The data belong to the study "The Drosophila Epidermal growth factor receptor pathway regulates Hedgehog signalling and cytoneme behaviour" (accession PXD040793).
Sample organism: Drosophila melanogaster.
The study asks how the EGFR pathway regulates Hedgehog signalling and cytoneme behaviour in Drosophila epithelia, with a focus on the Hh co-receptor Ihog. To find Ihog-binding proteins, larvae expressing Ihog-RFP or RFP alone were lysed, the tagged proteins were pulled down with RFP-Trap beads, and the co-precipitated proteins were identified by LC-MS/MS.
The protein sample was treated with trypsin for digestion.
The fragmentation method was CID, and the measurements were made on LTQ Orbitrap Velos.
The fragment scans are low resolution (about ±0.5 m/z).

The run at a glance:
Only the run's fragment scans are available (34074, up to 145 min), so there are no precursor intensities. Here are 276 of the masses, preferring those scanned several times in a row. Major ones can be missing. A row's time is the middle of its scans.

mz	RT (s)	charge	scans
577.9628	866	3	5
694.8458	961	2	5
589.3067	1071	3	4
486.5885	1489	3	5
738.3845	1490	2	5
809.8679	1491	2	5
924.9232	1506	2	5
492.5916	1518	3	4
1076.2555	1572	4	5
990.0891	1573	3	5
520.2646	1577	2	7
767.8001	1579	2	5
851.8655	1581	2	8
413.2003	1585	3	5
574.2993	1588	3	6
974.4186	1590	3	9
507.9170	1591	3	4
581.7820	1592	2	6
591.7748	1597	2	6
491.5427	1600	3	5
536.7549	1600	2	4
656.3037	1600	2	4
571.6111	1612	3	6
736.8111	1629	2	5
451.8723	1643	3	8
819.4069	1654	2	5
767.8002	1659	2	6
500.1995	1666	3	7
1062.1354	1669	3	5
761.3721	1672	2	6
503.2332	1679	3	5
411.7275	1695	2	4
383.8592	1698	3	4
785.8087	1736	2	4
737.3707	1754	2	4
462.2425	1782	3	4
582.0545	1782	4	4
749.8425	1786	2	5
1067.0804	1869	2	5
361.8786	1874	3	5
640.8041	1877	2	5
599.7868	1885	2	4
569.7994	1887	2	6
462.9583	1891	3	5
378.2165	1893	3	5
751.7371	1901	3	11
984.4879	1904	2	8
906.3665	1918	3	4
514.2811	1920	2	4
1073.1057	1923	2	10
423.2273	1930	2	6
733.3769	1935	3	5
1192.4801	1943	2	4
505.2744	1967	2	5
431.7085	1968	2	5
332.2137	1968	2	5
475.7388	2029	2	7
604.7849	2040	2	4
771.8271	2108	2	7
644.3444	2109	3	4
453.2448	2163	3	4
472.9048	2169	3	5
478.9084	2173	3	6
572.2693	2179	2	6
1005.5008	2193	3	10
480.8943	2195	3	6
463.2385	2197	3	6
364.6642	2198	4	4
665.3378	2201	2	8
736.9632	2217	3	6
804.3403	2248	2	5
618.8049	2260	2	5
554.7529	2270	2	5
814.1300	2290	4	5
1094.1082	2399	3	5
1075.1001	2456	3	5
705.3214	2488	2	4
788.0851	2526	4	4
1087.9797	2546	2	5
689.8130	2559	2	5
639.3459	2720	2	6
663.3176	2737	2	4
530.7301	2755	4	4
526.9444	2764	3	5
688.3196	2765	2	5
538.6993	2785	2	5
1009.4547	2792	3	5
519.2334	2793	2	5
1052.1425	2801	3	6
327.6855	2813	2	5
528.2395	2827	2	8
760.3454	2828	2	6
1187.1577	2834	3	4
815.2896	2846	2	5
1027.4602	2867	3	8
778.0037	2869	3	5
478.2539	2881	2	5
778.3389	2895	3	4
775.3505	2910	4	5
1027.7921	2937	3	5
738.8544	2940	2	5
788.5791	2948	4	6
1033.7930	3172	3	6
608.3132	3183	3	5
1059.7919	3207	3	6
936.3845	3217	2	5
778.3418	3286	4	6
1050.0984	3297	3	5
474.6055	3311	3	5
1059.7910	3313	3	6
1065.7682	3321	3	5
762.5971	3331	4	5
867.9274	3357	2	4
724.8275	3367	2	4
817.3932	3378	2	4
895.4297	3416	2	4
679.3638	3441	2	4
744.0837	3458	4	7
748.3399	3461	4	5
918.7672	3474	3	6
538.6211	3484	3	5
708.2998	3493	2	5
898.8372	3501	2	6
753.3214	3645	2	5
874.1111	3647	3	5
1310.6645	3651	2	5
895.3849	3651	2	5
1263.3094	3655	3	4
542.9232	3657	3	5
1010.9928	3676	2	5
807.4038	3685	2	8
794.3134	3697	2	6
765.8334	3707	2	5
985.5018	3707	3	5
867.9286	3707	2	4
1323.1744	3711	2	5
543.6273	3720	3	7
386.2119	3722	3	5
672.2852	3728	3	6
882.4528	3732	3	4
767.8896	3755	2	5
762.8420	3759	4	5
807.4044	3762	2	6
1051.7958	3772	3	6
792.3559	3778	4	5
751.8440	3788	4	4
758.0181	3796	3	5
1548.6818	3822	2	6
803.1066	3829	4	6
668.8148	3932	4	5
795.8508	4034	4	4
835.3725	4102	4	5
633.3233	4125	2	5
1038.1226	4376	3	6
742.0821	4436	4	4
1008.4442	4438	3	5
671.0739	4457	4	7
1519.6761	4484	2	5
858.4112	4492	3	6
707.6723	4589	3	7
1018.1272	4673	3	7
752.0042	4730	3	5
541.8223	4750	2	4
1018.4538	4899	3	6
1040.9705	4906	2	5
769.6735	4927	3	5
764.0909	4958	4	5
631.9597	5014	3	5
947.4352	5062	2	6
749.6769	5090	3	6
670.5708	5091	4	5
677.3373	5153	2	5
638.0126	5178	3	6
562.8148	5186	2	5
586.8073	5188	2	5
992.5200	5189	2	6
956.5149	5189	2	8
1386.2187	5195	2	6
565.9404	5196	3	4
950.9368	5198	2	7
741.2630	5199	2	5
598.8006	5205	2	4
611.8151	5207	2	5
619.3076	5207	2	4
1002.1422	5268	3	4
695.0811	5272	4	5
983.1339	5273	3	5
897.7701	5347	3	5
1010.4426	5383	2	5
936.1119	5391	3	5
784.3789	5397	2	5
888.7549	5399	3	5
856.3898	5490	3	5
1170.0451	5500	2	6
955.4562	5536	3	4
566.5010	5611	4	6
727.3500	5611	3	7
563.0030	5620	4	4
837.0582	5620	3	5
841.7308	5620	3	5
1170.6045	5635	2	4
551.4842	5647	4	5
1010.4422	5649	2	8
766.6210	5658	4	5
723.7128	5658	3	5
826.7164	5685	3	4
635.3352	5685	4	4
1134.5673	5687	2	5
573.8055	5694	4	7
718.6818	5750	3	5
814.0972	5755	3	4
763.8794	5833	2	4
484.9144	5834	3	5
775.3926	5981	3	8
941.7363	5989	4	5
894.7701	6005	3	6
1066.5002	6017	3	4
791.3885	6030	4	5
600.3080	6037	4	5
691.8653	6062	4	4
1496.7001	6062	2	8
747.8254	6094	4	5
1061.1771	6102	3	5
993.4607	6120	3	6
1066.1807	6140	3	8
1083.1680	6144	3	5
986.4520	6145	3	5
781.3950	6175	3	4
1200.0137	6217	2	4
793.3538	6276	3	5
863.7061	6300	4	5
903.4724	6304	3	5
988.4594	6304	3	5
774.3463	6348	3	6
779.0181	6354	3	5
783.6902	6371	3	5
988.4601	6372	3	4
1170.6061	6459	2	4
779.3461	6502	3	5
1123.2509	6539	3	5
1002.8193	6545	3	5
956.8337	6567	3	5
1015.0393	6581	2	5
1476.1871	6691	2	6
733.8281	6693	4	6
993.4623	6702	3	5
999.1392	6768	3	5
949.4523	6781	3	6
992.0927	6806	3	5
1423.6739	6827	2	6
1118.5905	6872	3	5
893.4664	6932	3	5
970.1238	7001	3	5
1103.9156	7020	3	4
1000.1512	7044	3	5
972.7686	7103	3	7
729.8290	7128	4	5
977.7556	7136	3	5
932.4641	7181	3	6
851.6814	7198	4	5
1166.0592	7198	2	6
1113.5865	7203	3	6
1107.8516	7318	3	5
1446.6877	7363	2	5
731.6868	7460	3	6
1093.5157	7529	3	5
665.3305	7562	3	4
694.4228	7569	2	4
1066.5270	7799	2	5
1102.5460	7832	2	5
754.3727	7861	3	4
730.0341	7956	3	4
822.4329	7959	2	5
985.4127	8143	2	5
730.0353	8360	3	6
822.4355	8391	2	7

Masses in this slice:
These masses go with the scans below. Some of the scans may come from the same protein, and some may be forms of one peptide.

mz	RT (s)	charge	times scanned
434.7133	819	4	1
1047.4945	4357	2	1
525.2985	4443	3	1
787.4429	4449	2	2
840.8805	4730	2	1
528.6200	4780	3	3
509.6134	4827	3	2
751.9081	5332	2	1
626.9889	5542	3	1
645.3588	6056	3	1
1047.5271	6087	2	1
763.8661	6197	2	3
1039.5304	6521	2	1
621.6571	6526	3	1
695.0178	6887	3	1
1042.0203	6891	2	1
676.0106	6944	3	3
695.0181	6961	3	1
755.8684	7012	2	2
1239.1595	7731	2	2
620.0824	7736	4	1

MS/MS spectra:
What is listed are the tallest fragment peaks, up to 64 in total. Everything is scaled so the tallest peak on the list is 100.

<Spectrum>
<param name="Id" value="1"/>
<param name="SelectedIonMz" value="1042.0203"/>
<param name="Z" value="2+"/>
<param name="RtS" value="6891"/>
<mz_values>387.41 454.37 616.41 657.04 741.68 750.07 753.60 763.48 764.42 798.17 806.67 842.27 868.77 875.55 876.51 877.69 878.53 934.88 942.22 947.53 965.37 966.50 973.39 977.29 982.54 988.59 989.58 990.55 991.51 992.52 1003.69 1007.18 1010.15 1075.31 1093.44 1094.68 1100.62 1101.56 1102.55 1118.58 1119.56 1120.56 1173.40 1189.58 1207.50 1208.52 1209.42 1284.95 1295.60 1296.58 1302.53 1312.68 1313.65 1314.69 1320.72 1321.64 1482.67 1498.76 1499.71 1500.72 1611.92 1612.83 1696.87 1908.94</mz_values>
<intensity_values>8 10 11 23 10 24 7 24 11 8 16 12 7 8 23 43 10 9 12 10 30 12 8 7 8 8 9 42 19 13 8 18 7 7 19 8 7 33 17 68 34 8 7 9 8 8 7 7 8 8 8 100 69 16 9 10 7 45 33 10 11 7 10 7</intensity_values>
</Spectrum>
Best candidate: EAEAALWH(cam)QNLFNDLVR - good, 90%
Source protein: Pyruvate kinase (Pyk, O62619)
Peaks accounted for: 387.41 -> y3+, 616.41 -> y5+, 763.48 -> y6+, 876.51 -> y7+, 990.55 -> y8+, 1118.58 -> y9+, 1312.68 -> y10+, 657.04 -> y10++, 1498.76 -> y11+, 750.07 -> y11++, 1611.92 -> y12+, 806.67 -> y12++, 842.27 -> y13++, 877.69 -> y14++, 942.22 -> y15++, 965.37 -> b8+, 1093.44 -> b9+, 1207.50 -> b10+, 1320.72 -> b11+, 1696.87 -> b14+, 1908.94 -> b16+, 973.39 -> y8-NH3+, 1100.62 -> y9-H2O+, 1101.56 -> y9-NH3+, 1295.60 -> y10-NH3+, 947.53 -> b8-H2O+, 1189.58 -> b10-H2O+, 1302.53 -> b11-H2O+, 764.42 -> y6+ isotope, 966.50 -> b8+ isotope, 991.51 -> y8+ isotope, 1102.55 -> y9-NH3+ isotope, 1119.56 -> y9+ isotope, 1296.58 -> y10-NH3+ isotope, 1313.65 -> y10+ isotope, 1499.71 -> y11+ isotope, 1612.83 -> y12+ isotope

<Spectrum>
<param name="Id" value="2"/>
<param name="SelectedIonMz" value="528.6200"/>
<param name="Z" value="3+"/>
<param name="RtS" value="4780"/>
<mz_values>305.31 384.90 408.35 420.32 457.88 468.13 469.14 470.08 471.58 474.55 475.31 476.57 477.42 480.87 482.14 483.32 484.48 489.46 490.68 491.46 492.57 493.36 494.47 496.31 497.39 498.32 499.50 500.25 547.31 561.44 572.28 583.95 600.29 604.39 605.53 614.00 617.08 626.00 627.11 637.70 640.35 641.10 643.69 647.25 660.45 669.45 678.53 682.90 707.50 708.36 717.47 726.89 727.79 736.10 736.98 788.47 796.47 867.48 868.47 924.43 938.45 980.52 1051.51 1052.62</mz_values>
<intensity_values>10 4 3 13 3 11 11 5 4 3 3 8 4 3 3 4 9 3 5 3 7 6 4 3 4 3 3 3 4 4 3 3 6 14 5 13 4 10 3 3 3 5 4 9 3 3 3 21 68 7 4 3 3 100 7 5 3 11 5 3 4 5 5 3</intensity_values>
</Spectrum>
Best candidate: not identified

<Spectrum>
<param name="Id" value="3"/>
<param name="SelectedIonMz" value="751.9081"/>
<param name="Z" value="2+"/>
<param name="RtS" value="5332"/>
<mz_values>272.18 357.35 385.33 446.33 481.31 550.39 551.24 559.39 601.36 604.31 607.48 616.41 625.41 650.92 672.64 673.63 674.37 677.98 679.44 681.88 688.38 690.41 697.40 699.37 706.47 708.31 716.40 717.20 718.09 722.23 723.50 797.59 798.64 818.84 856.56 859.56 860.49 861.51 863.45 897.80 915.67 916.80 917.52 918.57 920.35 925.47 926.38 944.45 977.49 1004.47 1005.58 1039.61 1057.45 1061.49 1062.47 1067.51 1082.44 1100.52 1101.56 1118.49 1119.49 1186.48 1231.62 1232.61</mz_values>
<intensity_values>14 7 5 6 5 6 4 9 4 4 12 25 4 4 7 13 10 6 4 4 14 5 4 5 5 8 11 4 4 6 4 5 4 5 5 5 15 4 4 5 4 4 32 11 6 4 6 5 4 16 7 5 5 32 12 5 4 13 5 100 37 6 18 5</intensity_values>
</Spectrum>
Best candidate: TGLIGGSGTAEIE(cam)LK - fair, 65% / TGLIGGSGTAEIELK(cam) - speculative, 5% / none of these - speculative, 30%
Source protein: Pyruvate kinase (Pyk, O62619), if the peptide is right
Peaks accounted for (top candidate): 446.33 -> y3+, 559.39 -> y4+, 688.38 -> y5+, 860.49 -> y7+, 917.52 -> y8+, 1004.47 -> y9+, 1061.49 -> y10+, 1118.49 -> y11+, 1231.62 -> y12+, 616.41 -> y12++, 272.18 -> b3+, 385.33 -> b4+, 944.45 -> b11+, 1057.45 -> b12+, 1100.52 -> y11-H2O+, 607.48 -> y12-H2O++, 481.31 -> b6-H2O+, 625.41 -> b8-H2O+, 926.38 -> b11-H2O+, 1039.61 -> b12-H2O+, 357.35 -> a4+, 716.40 -> a9+, 861.51 -> y7+ isotope, 918.57 -> y8+ isotope, 1005.58 -> y9+ isotope, 1062.47 -> y10+ isotope, 1119.49 -> y11+ isotope, 1232.61 -> y12+ isotope

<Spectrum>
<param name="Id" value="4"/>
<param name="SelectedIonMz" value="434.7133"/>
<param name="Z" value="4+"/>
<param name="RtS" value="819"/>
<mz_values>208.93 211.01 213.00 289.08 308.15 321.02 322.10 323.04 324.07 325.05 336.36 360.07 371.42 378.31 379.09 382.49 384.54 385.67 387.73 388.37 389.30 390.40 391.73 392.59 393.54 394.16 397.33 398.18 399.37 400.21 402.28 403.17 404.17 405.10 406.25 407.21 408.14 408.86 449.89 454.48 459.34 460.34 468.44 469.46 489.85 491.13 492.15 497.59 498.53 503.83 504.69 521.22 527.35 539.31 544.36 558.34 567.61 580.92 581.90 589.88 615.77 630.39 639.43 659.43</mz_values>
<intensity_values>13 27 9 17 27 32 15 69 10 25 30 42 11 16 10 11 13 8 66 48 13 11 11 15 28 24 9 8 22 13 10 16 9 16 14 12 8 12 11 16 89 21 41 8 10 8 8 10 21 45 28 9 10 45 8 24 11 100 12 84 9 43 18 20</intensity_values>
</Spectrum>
Best candidate: SHGSHEYHAATVANVR - firm, 99%
Source protein: Pyruvate kinase (Pyk, O62619)
Peaks accounted for: 388.37 -> y3+, 459.34 -> y4+, 558.34 -> y5+, 659.43 -> y6+, 468.44 -> b8++, 503.83 -> b9++, 539.31 -> b10++, 360.07 -> b10+++, 589.88 -> b11++, 639.43 -> b12++, 580.92 -> b11-H2O++, 389.30 -> y3+ isotope, 460.34 -> y4+ isotope

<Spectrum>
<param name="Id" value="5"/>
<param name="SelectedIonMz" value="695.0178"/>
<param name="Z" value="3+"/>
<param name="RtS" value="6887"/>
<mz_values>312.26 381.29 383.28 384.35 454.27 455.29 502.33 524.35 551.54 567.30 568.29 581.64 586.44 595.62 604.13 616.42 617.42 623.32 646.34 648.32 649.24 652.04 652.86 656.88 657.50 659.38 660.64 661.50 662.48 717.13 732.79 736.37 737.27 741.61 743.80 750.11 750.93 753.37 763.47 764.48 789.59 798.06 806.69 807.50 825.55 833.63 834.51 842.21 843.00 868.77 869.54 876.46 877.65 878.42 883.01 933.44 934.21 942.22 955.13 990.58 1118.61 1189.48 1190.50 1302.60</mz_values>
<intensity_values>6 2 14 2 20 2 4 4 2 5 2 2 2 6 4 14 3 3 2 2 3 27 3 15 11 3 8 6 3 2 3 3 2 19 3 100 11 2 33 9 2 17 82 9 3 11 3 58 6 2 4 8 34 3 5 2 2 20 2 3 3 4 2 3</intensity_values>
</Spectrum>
The same neutral mass as scan 1, in a different charge state and at about the same time. Shared peaks include that scan's y8+, y9+, y10++, y11++, y12++, y13++, y14++ and y15++.
Best candidate: EAEAALWH(cam)QNLFNDLVR - good, 90%
Source protein: Pyruvate kinase (Pyk, O62619)
Peaks accounted for: 502.33 -> y4+, 616.42 -> y5+, 763.47 -> y6+, 876.46 -> y7+, 990.58 -> y8+, 1118.61 -> y9+, 656.88 -> y10++, 750.11 -> y11++, 806.69 -> y12++, 842.21 -> y13++, 877.65 -> y14++, 942.22 -> y15++, 660.64 -> b11++, 955.13 -> b16++, 312.26 -> b3-H2O+, 383.28 -> b4-H2O+, 454.27 -> b5-H2O+, 567.30 -> b6-H2O+, 753.37 -> b7-H2O+, 652.04 -> b11-H2O++ or y16+++, 384.35 -> b4-H2O+ isotope, 455.29 -> b5-H2O+ isotope, 568.29 -> b6-H2O+ isotope, 617.42 -> y5+ isotope, 764.48 -> y6+ isotope

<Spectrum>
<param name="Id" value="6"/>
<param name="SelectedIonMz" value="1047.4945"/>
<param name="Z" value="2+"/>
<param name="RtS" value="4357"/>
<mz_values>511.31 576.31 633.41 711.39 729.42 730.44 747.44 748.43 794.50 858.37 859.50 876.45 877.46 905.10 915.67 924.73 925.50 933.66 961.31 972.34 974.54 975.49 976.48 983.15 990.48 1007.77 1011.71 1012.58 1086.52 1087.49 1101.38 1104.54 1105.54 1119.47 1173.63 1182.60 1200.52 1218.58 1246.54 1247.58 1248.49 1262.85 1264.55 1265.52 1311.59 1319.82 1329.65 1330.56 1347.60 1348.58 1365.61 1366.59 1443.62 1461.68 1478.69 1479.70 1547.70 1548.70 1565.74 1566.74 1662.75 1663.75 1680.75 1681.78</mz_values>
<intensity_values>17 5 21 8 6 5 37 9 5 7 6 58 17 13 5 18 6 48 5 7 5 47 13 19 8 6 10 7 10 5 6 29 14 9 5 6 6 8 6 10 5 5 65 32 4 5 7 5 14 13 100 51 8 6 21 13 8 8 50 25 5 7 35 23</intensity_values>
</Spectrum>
Best candidate: EVGKDSLTC(cam)EVENGGSLGSR - firm, 99%
Source protein: Pyruvate kinase (Pyk, O62619)
Peaks accounted for: 576.31 -> y6+, 633.41 -> y7+, 747.44 -> y8+, 876.45 -> y9+, 975.49 -> y10+, 1104.54 -> y11+, 1264.55 -> y12+, 1365.61 -> y13+, 1478.69 -> y14+, 1565.74 -> y15+, 1680.75 -> y16+, 905.10 -> y17++, 933.66 -> y18++, 983.15 -> y19++, 729.42 -> b7+, 990.48 -> b9+, 1119.47 -> b10+, 1218.58 -> b11+, 1347.60 -> b12+, 858.37 -> y9-H2O+, 1086.52 -> y11-H2O+, 1246.54 -> y12-H2O+, 1247.58 -> y12-NH3+, 1663.75 -> y16-NH3+, 511.31 -> b5-H2O+, 711.39 -> b7-H2O+, 972.34 -> b9-H2O+, 1101.38 -> b10-H2O+, 1200.52 -> b11-H2O+, 1329.65 -> b12-H2O+, 1443.62 -> b13-H2O+, 1547.70 -> y15-H2O+ or a15+, 748.43 -> y8+ isotope, 877.46 -> y9+ isotope, 976.48 -> y10+ isotope, 1105.54 -> y11+ isotope, 1248.49 -> y12-NH3+ isotope, 1265.52 -> y12+ isotope, 1366.59 -> y13+ isotope, 1479.70 -> y14+ isotope, 1566.74 -> y15+ isotope, 1681.78 -> y16+ isotope

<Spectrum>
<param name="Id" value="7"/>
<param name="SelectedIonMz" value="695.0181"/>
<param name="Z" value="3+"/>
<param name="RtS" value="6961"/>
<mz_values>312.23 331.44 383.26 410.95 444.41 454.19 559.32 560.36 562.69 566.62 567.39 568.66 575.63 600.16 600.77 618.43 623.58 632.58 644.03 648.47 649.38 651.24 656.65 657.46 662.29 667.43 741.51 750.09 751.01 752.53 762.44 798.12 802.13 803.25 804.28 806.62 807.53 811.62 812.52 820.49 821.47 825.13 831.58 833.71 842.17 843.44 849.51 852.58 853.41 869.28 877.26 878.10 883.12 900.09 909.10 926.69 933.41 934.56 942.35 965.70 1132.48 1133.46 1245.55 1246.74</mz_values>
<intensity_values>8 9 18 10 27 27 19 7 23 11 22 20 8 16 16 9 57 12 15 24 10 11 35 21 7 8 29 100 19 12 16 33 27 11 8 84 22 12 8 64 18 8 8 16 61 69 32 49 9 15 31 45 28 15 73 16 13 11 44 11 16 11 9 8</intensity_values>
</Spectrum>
Best candidate: not identified

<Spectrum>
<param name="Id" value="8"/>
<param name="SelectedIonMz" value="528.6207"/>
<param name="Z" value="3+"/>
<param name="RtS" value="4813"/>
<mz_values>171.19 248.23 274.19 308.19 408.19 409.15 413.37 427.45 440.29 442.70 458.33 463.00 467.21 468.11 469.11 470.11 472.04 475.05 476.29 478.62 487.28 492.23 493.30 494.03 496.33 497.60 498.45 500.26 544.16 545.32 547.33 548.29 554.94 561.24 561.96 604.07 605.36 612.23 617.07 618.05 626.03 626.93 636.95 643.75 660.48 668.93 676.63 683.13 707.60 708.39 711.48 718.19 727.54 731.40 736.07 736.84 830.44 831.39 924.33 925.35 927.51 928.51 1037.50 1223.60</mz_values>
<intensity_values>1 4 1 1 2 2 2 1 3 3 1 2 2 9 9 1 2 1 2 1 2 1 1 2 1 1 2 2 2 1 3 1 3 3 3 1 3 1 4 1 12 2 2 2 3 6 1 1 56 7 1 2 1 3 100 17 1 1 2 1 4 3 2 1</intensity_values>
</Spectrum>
Best candidate: LGYEH(cam)PVAIALDTK - fair, 80% / LGYE(cam)HPVAIALDTK - speculative, 10%
Source protein: Pyruvate kinase (Pyk, O62619)
Peaks accounted for (top candidate): 248.23 -> y2+, 476.29 -> y4+, 547.33 -> y5+, 660.48 -> y6+, 731.40 -> y7+, 927.51 -> y9+, 561.24 -> y10++, 626.03 -> y11++, 707.60 -> y12++, 472.04 -> y12+++, 736.07 -> y13++, 554.94 -> b10++, 668.93 -> b12++, 617.07 -> y11-H2O++, 548.29 -> y5+ isotope

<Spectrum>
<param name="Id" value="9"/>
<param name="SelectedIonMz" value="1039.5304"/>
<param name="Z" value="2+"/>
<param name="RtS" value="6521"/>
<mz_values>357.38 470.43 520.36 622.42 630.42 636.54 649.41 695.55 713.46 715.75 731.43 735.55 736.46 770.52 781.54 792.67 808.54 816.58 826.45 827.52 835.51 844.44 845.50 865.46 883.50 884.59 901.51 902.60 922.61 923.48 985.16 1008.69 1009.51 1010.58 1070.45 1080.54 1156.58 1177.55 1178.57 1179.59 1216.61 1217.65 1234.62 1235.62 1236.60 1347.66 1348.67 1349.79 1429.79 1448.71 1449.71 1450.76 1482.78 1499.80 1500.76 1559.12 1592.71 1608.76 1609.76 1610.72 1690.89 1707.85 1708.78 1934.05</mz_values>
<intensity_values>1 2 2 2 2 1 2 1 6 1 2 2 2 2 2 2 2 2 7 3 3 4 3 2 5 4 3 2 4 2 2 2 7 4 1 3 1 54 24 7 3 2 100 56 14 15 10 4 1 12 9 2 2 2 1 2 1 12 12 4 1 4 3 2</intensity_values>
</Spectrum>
Best candidate: LSGIVC(cam)TIGPASSSVEMLEK - firm, 99%
Source protein: Pyruvate kinase (Pyk, O62619)
Peaks accounted for: 520.36 -> y4+, 649.41 -> y5+, 835.51 -> y7+, 922.61 -> y8+, 1009.51 -> y9+, 1080.54 -> y10+, 1177.55 -> y11+, 1234.62 -> y12+, 1347.66 -> y13+, 1448.71 -> y14+, 1608.76 -> y15+, 1707.85 -> y16+, 470.43 -> b5+, 844.44 -> b8+, 901.51 -> b9+, 1156.58 -> b12+, 1429.79 -> b15+, 1216.61 -> y12-H2O+, 713.46 -> b7-H2O+, 826.45 -> b8-H2O+, 883.50 -> b9-H2O+, 816.58 -> a8+, 827.52 -> b8-H2O+ isotope, 884.59 -> b9-H2O+ isotope, 902.60 -> b9+ isotope, 923.48 -> y8+ isotope, 1010.58 -> y9+ isotope, 1178.57 -> y11+ isotope, 1235.62 -> y12+ isotope, 1348.67 -> y13+ isotope, 1449.71 -> y14+ isotope, 1609.76 -> y15+ isotope, 1708.78 -> y16+ isotope

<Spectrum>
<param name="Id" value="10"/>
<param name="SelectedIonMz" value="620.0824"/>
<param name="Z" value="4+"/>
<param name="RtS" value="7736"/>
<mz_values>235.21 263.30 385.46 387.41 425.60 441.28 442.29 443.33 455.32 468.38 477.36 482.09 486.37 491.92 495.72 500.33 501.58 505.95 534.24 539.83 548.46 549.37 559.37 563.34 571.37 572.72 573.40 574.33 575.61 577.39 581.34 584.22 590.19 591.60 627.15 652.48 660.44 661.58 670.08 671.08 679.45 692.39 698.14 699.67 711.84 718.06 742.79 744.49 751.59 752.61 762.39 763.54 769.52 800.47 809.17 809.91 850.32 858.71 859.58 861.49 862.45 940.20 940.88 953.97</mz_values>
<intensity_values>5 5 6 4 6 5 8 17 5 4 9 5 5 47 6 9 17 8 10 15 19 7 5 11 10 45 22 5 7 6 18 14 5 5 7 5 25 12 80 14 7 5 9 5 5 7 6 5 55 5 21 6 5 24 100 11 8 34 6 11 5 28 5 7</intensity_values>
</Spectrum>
Best candidate: GSLEIVYVDYENIVNVVKPGNR - firm, 99%
Source protein: Pyruvate kinase (Pyk, O62619)
Peaks accounted for: 443.33 -> y4+, 571.37 -> y5+, 769.52 -> y7+, 442.29 -> y8++, 491.92 -> y9++, 548.46 -> y10++, 670.08 -> y12++, 751.59 -> y13++, 501.58 -> y13+++, 809.17 -> y14++, 858.71 -> y15++, 572.72 -> y15+++, 940.20 -> y16++, 500.33 -> b5+, 762.39 -> b7+, 861.49 -> b8+, 953.97 -> b17++, 581.34 -> b6-H2O+, 744.49 -> b7-H2O+, 763.54 -> b7+ isotope, 862.45 -> b8+ isotope

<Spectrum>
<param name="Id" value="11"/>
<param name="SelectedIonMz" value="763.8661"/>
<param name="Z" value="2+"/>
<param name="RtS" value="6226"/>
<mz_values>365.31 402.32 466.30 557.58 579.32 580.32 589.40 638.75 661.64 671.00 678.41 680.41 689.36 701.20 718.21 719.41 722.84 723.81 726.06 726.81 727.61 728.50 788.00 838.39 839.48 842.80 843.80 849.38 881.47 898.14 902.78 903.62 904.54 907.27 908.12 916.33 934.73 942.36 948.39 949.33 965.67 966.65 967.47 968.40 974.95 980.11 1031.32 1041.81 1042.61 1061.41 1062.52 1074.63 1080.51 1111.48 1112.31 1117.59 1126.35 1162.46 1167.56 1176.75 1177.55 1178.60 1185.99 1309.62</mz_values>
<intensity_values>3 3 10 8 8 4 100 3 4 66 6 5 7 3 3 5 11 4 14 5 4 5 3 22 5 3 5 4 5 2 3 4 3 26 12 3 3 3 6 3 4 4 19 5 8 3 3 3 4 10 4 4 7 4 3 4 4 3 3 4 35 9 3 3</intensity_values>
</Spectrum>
Best candidate: GEYPLEC(cam)VLTM(ox)AK - firm, 99%
Source protein: Pyruvate kinase (Pyk, O62619)
Peaks accounted for: 365.31 -> y3+, 466.30 -> y4+, 579.32 -> y5+, 678.41 -> y6+, 838.39 -> y7+, 967.47 -> y8+, 1080.51 -> y9+, 1177.55 -> y10+, 589.40 -> y10++, 671.00 -> y11++, 689.36 -> b6+, 849.38 -> b7+, 948.39 -> b8+, 1061.41 -> b9+, 1162.46 -> b10+, 1309.62 -> b11+, 839.48 -> y7+ isotope, 949.33 -> b8+ isotope, 968.40 -> y8+ isotope, 1178.60 -> y10+ isotope

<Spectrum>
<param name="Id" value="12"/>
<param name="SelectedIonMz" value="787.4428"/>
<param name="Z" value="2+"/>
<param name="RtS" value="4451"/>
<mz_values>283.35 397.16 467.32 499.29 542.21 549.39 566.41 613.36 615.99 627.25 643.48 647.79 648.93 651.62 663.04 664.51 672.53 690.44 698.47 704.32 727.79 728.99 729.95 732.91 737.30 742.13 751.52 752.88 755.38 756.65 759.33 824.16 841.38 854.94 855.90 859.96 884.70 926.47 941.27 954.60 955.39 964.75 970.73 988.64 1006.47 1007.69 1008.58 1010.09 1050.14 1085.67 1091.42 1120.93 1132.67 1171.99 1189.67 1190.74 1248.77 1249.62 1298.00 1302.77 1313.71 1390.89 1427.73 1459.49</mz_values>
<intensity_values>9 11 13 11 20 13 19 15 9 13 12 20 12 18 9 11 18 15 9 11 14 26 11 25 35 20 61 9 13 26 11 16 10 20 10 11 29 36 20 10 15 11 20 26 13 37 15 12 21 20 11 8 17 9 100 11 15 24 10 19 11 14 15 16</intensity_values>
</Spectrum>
Best candidate: TGLIGGSGTAEIELKK - firm, 99%
Source protein: Pyruvate kinase (Pyk, O62619)
Peaks accounted for: 759.33 -> y6+, 988.64 -> y9+, 1132.67 -> y11+, 1189.67 -> y12+, 1302.77 -> y13+, 737.30 -> y15++, 499.29 -> b6+, 643.48 -> b8+, 1427.73 -> b15+, 613.36 -> y5-NH3+, 926.47 -> b11-H2O+, 1190.74 -> y12+ isotope

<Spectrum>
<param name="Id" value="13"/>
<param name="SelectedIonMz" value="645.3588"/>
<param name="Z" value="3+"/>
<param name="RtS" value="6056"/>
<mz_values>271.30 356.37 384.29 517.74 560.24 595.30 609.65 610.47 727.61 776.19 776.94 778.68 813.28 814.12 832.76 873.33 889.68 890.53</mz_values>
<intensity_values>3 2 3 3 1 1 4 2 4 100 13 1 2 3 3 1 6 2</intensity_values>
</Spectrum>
Best candidate: GVNLPGVPVDLPAVSEKDK - good, 90%
Source protein: Pyruvate kinase (Pyk, O62619)
Peaks accounted for: 727.61 -> y14++, 517.74 -> y15+++, 832.76 -> y16++, 889.68 -> y17++, 271.30 -> b3+, 384.29 -> b4+, 776.19 -> y15++ or y7+

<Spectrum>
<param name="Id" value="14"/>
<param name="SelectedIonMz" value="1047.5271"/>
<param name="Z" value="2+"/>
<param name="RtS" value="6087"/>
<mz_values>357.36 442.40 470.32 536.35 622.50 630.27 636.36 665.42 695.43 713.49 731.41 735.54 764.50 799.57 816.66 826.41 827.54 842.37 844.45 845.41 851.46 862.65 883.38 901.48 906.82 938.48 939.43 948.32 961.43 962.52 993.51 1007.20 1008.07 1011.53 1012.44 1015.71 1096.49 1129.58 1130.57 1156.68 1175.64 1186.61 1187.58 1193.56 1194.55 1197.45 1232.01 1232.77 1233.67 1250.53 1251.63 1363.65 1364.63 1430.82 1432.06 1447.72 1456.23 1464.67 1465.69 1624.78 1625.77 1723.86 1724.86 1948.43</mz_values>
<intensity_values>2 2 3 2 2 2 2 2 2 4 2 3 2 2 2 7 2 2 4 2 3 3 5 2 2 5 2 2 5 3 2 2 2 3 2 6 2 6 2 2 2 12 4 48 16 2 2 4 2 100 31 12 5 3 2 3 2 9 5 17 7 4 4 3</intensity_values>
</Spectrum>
Compared with scan 9, this peptide measures about 15.99 Da heavier. Shared peaks include scan 9's b5+, b8+, b9+ and b12+. Moved by the same mass: that scan's y4+ to 536.35, y7+ to 851.46, y8+ to 938.48, y10+ to 1096.49, y11+ to 1193.56.
Best candidate: LSGIVC(cam)TIGPASSSVEM(ox)LEK - firm, 99%
Source protein: Pyruvate kinase (Pyk, O62619)
Peaks accounted for: 536.35 -> y4+, 851.46 -> y7+, 938.48 -> y8+, 1096.49 -> y10+, 1193.56 -> y11+, 1250.53 -> y12+, 1363.65 -> y13+, 1464.67 -> y14+, 1624.78 -> y15+, 1723.86 -> y16+, 862.65 -> y16++, 470.32 -> b5+, 731.41 -> b7+, 844.45 -> b8+, 901.48 -> b9+, 1156.68 -> b12+, 1447.72 -> y14-NH3+, 713.49 -> b7-H2O+, 826.41 -> b8-H2O+, 883.38 -> b9-H2O+, 827.54 -> b8-H2O+ isotope, 845.41 -> b8+ isotope, 939.43 -> y8+ isotope, 1194.55 -> y11+ isotope, 1251.63 -> y12+ isotope, 1364.63 -> y13+ isotope, 1465.69 -> y14+ isotope, 1625.77 -> y15+ isotope, 1724.86 -> y16+ isotope

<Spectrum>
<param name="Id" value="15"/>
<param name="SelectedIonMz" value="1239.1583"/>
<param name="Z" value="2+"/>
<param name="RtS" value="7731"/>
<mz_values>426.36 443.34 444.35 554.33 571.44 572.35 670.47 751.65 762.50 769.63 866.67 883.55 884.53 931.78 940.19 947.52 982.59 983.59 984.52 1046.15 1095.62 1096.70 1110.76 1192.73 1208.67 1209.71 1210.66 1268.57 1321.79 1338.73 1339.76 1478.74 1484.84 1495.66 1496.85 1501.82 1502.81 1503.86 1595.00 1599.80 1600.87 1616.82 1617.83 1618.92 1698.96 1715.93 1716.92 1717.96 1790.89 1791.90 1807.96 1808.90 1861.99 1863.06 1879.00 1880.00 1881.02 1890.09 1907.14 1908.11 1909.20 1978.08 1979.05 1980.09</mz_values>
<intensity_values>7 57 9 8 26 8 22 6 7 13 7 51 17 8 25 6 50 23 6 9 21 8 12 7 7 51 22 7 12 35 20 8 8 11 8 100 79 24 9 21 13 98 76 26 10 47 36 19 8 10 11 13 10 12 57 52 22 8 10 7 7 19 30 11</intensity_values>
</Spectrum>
The same neutral mass as scan 10, in a different charge state and at about the same time. Shared peaks include scan 10's b7+, y4+, y5+, y7+ and y16++.
Best candidate: GSLEIVYVDYENIVNVVKPGNR - firm, 99%
Source protein: Pyruvate kinase (Pyk, O62619)
Peaks accounted for: 443.34 -> y4+, 571.44 -> y5+, 670.47 -> y6+, 769.63 -> y7+, 883.55 -> y8+, 982.59 -> y9+, 1095.62 -> y10+, 1209.71 -> y11+, 1338.73 -> y12+, 1501.82 -> y13+, 1616.82 -> y14+, 1715.93 -> y15+, 1879.00 -> y16+, 940.19 -> y16++, 1978.08 -> y17+, 1046.15 -> y18++, 1110.76 -> y19++, 762.50 -> b7+, 1268.57 -> b11+, 1495.66 -> b13+, 1807.96 -> b16+, 1907.14 -> b17+, 426.36 -> y4-NH3+, 554.33 -> y5-NH3+, 1192.73 -> y11-NH3+, 1321.79 -> y12-NH3+, 1484.84 -> y13-NH3+, 1599.80 -> y14-NH3+, 1698.96 -> y15-NH3+, 1861.99 -> y16-NH3+, 1478.74 -> b13-NH3+, 1790.89 -> b16-NH3+, 444.35 -> y4+ isotope, 572.35 -> y5+ isotope, 884.53 -> y8+ isotope, 983.59 -> y9+ isotope, 1096.70 -> y10+ isotope, 1210.66 -> y11+ isotope, 1339.76 -> y12+ isotope, 1496.85 -> b13+ isotope, 1502.81 -> y13+ isotope, 1600.87 -> y14-NH3+ isotope, 1617.83 -> y14+ isotope, 1716.92 -> y15+ isotope, 1791.90 -> b16-NH3+ isotope, 1808.90 -> b16+ isotope, 1863.06 -> y16-NH3+ isotope, 1880.00 -> y16+ isotope, 1908.11 -> b17+ isotope

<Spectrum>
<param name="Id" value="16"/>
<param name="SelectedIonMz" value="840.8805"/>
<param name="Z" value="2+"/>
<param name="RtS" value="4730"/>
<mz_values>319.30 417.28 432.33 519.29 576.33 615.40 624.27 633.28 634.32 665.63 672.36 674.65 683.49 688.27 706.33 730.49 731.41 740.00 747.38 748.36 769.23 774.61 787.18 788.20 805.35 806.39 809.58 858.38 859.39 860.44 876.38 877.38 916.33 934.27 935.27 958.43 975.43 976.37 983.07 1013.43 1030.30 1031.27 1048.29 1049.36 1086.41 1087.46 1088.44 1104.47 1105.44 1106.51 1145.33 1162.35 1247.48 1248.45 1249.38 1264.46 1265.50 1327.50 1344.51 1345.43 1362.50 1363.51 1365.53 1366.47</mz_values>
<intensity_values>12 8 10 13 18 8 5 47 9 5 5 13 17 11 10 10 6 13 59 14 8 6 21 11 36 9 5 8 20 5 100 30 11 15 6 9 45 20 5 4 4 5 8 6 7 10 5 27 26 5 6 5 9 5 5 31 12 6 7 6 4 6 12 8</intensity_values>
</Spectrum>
Relative to scan 6, the neutral mass is about 413.23 Da lighter. Recurring here: that scan's y6+, y7+, y8+, y9+, y10+, y11+, y12+ and y13+. Shifted by that mass: scan 6's b10+ to 706.33 (b6+ here), b11+ to 805.35 (b7+ here), b12+ to 934.27 (b8+ here).
Best candidate: DSLTC(cam)EVENGGSLGSR - firm, 99%
Source protein: Pyruvate kinase (Pyk, O62619)
Peaks accounted for: 319.30 -> y3+, 432.33 -> y4+, 519.29 -> y5+, 576.33 -> y6+, 633.28 -> y7+, 747.38 -> y8+, 876.38 -> y9+, 975.43 -> y10+, 1104.47 -> y11+, 1264.46 -> y12+, 1365.53 -> y13+, 683.49 -> y13++, 740.00 -> y14++, 417.28 -> b4+, 706.33 -> b6+, 805.35 -> b7+, 934.27 -> b8+, 1048.29 -> b9+, 1105.44 -> b10+, 1162.35 -> b11+, 1249.38 -> b12+, 1362.50 -> b13+, 858.38 -> y9-H2O+, 859.39 -> y9-NH3+, 958.43 -> y10-NH3+, 1086.41 -> y11-H2O+, 1247.48 -> y12-NH3+, 688.27 -> b6-H2O+, 787.18 -> b7-H2O+, 916.33 -> b8-H2O+, 1030.30 -> b9-H2O+, 1145.33 -> b11-NH3+, 1344.51 -> b13-H2O+, 1087.46 -> y11-NH3+ or b10-H2O+, 634.32 -> y7+ isotope, 748.36 -> y8+ isotope, 788.20 -> b7-H2O+ isotope, 806.39 -> b7+ isotope, 860.44 -> y9-NH3+ isotope, 877.38 -> y9+ isotope, 935.27 -> b8+ isotope, 976.37 -> y10+ isotope, 1049.36 -> b9+ isotope, 1106.51 -> b10+ isotope, 1248.45 -> y12-NH3+ isotope, 1265.50 -> y12+ isotope, 1366.47 -> y13+ isotope

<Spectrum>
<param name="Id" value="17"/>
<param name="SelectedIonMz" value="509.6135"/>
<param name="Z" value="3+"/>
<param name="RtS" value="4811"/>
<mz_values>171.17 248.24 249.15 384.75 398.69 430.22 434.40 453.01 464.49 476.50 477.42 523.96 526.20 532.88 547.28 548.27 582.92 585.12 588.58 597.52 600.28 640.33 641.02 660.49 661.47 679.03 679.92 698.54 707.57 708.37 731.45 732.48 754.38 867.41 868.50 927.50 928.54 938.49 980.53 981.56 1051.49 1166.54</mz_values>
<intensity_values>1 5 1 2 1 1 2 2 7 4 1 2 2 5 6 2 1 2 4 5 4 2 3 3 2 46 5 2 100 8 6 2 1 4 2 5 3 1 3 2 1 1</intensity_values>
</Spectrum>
Best candidate: LGYEHPVAIALDTK - firm, 99%
Source protein: Pyruvate kinase (Pyk, O62619)
Peaks accounted for: 248.24 -> y2+, 547.28 -> y5+, 660.49 -> y6+, 731.45 -> y7+, 927.50 -> y9+, 464.49 -> y9++, 532.88 -> y10++, 597.52 -> y11++, 679.03 -> y12++, 707.57 -> y13++, 171.17 -> b2+, 600.28 -> b5+, 867.41 -> b8+, 980.53 -> b9+, 640.33 -> b12++, 548.27 -> y5+ isotope, 661.47 -> y6+ isotope, 732.48 -> y7+ isotope, 868.50 -> b8+ isotope, 928.54 -> y9+ isotope, 981.56 -> b9+ isotope

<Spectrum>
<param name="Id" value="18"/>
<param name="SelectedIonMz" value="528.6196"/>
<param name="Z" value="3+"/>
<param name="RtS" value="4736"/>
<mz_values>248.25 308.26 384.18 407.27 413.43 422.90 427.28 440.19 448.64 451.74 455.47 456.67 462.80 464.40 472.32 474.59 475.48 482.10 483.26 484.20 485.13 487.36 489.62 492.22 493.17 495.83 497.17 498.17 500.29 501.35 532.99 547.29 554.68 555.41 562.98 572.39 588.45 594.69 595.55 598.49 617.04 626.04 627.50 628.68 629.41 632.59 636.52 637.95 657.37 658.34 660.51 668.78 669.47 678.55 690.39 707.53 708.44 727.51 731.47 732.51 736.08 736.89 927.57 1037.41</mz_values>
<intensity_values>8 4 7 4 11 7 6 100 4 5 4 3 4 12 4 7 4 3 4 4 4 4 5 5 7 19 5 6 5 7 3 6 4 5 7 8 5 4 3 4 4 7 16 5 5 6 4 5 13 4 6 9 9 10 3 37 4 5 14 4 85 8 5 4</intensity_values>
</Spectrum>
Against scan 17, this peptide measures about 57.02 Da heavier. The peaks in common include that scan's y2+, y5+, y6+, y7+, y9+, y9++ and y10++. Moved by the same mass, divided by the ion's charge: that scan's b5+ to 657.37, b12++ to 668.78, y11++ to 626.04, y12++ to 707.53, y13++ to 736.08.
Best candidate: LGYE(cam)HPVAIALDTK - fair, 70% / none of these - speculative, 30%
Source protein: Pyruvate kinase (Pyk, O62619), if the peptide is right
Peaks accounted for: 248.25 -> y2+, 547.29 -> y5+, 660.51 -> y6+, 731.47 -> y7+, 927.57 -> y9+, 464.40 -> y9++, 532.99 -> y10++, 626.04 -> y11++, 707.53 -> y12++, 736.08 -> y13++, 657.37 -> b5+, 427.28 -> b7++, 462.80 -> b8++, 668.78 -> b12++, 658.34 -> b5+ isotope, 732.51 -> y7+ isotope

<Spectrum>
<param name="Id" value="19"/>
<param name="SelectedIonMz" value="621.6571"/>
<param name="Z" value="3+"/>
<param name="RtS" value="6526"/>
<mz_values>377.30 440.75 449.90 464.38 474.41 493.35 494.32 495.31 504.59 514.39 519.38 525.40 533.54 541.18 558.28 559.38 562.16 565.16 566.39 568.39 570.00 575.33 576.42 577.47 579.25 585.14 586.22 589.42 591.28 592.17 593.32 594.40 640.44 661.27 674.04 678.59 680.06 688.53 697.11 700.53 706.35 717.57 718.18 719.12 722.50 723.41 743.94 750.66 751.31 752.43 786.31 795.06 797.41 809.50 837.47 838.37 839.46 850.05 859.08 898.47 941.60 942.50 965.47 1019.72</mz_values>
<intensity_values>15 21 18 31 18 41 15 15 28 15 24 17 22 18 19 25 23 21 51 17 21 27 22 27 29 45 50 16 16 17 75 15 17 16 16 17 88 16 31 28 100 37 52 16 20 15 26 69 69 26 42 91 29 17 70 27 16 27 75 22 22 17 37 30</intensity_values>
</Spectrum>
Best candidate: AGKPVIC(cam)ATQMLESMVK - firm, 99%
Source protein: Pyruvate kinase (Pyk, O62619)
Peaks accounted for: 377.30 -> y3+, 464.38 -> y4+, 593.32 -> y5+, 706.35 -> y6+, 837.47 -> y7+, 965.47 -> y8+, 566.39 -> b6+, 797.41 -> b8+, 898.47 -> b9+, 449.90 -> b9++, 700.53 -> b13++, 743.94 -> b14++, 809.50 -> b15++, 859.08 -> b16++, 575.33 -> y5-H2O+, 850.05 -> b16-H2O++, 579.25 -> b11++ or y15+++, 594.40 -> y5+ isotope, 838.37 -> y7+ isotope

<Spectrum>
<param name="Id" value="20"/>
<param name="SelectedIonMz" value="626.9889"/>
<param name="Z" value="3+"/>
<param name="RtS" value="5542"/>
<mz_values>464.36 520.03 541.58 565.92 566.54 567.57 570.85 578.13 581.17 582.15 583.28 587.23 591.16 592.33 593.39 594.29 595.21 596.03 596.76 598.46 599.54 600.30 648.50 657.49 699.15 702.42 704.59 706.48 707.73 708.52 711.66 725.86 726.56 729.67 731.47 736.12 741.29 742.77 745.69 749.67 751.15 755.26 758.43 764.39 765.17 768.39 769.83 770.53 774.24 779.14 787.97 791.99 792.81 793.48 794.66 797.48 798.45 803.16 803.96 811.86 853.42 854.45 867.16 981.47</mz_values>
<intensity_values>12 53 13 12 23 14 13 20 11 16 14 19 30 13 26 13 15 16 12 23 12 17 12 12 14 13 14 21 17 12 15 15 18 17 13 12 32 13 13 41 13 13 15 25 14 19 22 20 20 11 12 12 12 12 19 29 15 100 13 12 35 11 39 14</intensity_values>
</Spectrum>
Against scan 19, the neutral mass is about 16.00 Da heavier. Shared peaks include scan 19's b6+, b8+, y4+, y5+ and y6+. Moved by the same mass, divided by the ion's charge: scan 19's b16++ to 867.16, y7+ to 853.42, y8+ to 981.47.
Best candidate: AGKPVIC(cam)ATQM(ox)LESMVK - firm, 99%
Source protein: Pyruvate kinase (Pyk, O62619)
Peaks accounted for: 464.36 -> y4+, 593.39 -> y5+, 706.48 -> y6+, 853.42 -> y7+, 981.47 -> y8+, 657.49 -> y11++, 566.54 -> b6+, 726.56 -> b7+, 797.48 -> b8+, 867.16 -> b16++, 803.16 -> y14-H2O++, 594.29 -> y5+ isotope, 798.45 -> b8+ isotope, 854.45 -> y7+ isotope

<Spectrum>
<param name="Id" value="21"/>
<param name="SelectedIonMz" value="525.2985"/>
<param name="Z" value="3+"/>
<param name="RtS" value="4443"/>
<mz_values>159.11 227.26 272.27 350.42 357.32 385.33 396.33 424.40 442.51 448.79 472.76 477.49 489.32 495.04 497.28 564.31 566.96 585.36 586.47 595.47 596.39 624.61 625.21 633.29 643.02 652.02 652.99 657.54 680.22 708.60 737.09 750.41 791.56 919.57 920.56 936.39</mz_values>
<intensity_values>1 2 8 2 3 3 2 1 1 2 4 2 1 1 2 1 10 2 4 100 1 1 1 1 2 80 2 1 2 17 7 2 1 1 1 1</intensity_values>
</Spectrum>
Best candidate: TGLIGGSGTAEIELKK - good, 90%
Source protein: Pyruvate kinase (Pyk, O62619)
Peaks accounted for: 566.96 -> y11++, 595.47 -> y12++, 652.02 -> y13++, 708.60 -> y14++, 737.09 -> y15++, 272.27 -> b3+, 385.33 -> b4+, 586.47 -> b7+, 643.02 -> y13-H2O++, 357.32 -> a4+

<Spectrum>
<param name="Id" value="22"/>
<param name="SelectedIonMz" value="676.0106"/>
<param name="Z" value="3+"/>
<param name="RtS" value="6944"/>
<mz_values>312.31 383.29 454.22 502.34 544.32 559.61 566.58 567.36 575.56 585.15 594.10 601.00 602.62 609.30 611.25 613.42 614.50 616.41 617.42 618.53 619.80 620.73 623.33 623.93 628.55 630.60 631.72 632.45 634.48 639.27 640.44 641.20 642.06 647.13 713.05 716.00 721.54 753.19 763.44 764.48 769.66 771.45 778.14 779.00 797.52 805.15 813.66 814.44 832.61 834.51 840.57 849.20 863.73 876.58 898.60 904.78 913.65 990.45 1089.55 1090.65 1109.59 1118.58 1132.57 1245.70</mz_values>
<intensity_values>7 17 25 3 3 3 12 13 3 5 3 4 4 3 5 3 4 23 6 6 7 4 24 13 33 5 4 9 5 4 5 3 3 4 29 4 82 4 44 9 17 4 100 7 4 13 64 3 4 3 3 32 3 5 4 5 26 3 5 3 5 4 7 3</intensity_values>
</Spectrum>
Compared with scan 1, this peptide measures about 57.02 Da lighter. The peaks in common include scan 1's y5+, y6+, y7+, y8+ and y9+. Shifted by that mass, divided by the ion's charge: that scan's y10++ to 628.55, y11++ to 721.54, y12++ to 778.14, y13++ to 813.66, y14++ to 849.20.
Best candidate: EAEAALWHQNLFNDLVR - firm, 99%
Source protein: Pyruvate kinase (Pyk, O62619)
Peaks accounted for: 502.34 -> y4+, 616.41 -> y5+, 763.44 -> y6+, 876.58 -> y7+, 990.45 -> y8+, 1118.58 -> y9+, 628.55 -> y10++, 721.54 -> y11++, 778.14 -> y12++, 813.66 -> y13++, 849.20 -> y14++, 913.65 -> y15++, 585.15 -> b6+, 771.45 -> b7+, 632.45 -> b11++, 383.29 -> b4-H2O+, 454.22 -> b5-H2O+, 623.33 -> b11-H2O++, 566.58 -> y14+++ or b10-H2O++, 617.42 -> y5+ isotope, 764.48 -> y6+ isotope

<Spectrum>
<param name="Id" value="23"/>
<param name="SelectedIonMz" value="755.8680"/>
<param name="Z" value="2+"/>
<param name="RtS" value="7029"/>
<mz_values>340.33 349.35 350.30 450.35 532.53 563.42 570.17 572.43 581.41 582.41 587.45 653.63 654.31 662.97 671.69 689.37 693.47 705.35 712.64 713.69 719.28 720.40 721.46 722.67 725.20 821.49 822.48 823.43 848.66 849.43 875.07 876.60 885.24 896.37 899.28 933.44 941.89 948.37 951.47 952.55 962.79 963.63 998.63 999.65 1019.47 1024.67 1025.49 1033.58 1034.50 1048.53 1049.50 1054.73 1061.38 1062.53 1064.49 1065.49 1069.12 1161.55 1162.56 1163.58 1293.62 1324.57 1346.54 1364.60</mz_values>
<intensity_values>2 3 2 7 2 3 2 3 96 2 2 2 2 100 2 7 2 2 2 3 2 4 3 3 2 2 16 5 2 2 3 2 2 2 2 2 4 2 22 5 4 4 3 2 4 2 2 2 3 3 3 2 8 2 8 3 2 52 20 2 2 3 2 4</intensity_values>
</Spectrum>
Against scan 11, this peptide measures about 16.00 Da lighter. The peaks in common include that scan's b6+, b8+ and b9+. Moved by the same mass: that scan's b11+ to 1293.62, y3+ to 349.35, y4+ to 450.35, y5+ to 563.42, y7+ to 822.48.
Best candidate: GEYPLEC(cam)VLTMAK - firm, 99%
Source protein: Pyruvate kinase (Pyk, O62619)
Peaks accounted for: 349.35 -> y3+, 450.35 -> y4+, 563.42 -> y5+, 822.48 -> y7+, 951.47 -> y8+, 1064.49 -> y9+, 1161.55 -> y10+, 581.41 -> y10++, 1324.57 -> y11+, 662.97 -> y11++, 689.37 -> b6+, 948.37 -> b8+, 1061.38 -> b9+, 1293.62 -> b11+, 1364.60 -> b12+, 933.44 -> y8-H2O+, 1033.58 -> a9+, 823.43 -> y7+ isotope, 952.55 -> y8+ isotope, 1062.53 -> b9+ isotope, 1065.49 -> y9+ isotope

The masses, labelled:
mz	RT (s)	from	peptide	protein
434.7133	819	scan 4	SHGSHEYHAATVANVR	Pyk
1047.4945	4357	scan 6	EVGKDSLTC(cam)EVENGGSLGSR	Pyk
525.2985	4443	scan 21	TGLIGGSGTAEIELKK	Pyk
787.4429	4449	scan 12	TGLIGGSGTAEIELKK	Pyk
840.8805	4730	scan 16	DSLTC(cam)EVENGGSLGSR	Pyk
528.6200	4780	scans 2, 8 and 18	LGYEH(cam)PVAIALDTK (site uncertain)	Pyk
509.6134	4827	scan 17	LGYEHPVAIALDTK	Pyk
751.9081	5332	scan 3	TGLIGGSGTAEIE(cam)LK (uncertain)	Pyk, if the peptide is right
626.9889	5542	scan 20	AGKPVIC(cam)ATQM(ox)LESMVK	Pyk
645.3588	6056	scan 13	GVNLPGVPVDLPAVSEKDK	Pyk
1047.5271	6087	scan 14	LSGIVC(cam)TIGPASSSVEM(ox)LEK	Pyk
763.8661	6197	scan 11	GEYPLEC(cam)VLTM(ox)AK	Pyk
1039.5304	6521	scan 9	LSGIVC(cam)TIGPASSSVEMLEK	Pyk
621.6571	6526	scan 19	AGKPVIC(cam)ATQMLESMVK	Pyk
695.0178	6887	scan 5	EAEAALWH(cam)QNLFNDLVR	Pyk
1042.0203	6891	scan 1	EAEAALWH(cam)QNLFNDLVR	Pyk
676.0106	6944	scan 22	EAEAALWHQNLFNDLVR	Pyk
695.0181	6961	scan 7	unknown	-
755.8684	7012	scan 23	GEYPLEC(cam)VLTMAK	Pyk
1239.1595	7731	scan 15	GSLEIVYVDYENIVNVVKPGNR	Pyk
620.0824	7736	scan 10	GSLEIVYVDYENIVNVVKPGNR	Pyk

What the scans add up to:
- Scans 1, 4, 5, 6, 8, 9, 10, 11, 12, 13, 14, 15, 16, 17, 19, 20, 21, 22 and 23: 11 peptides of Pyruvate kinase (Pyk, O62619). These scans cover residues 47-66, 80-95, 105-118, 124-139, 155-176, 190-209, 211-229, 323-339, 371-383 and 387-403 of its 533 residues. Scans 3 and 18 may belong here too.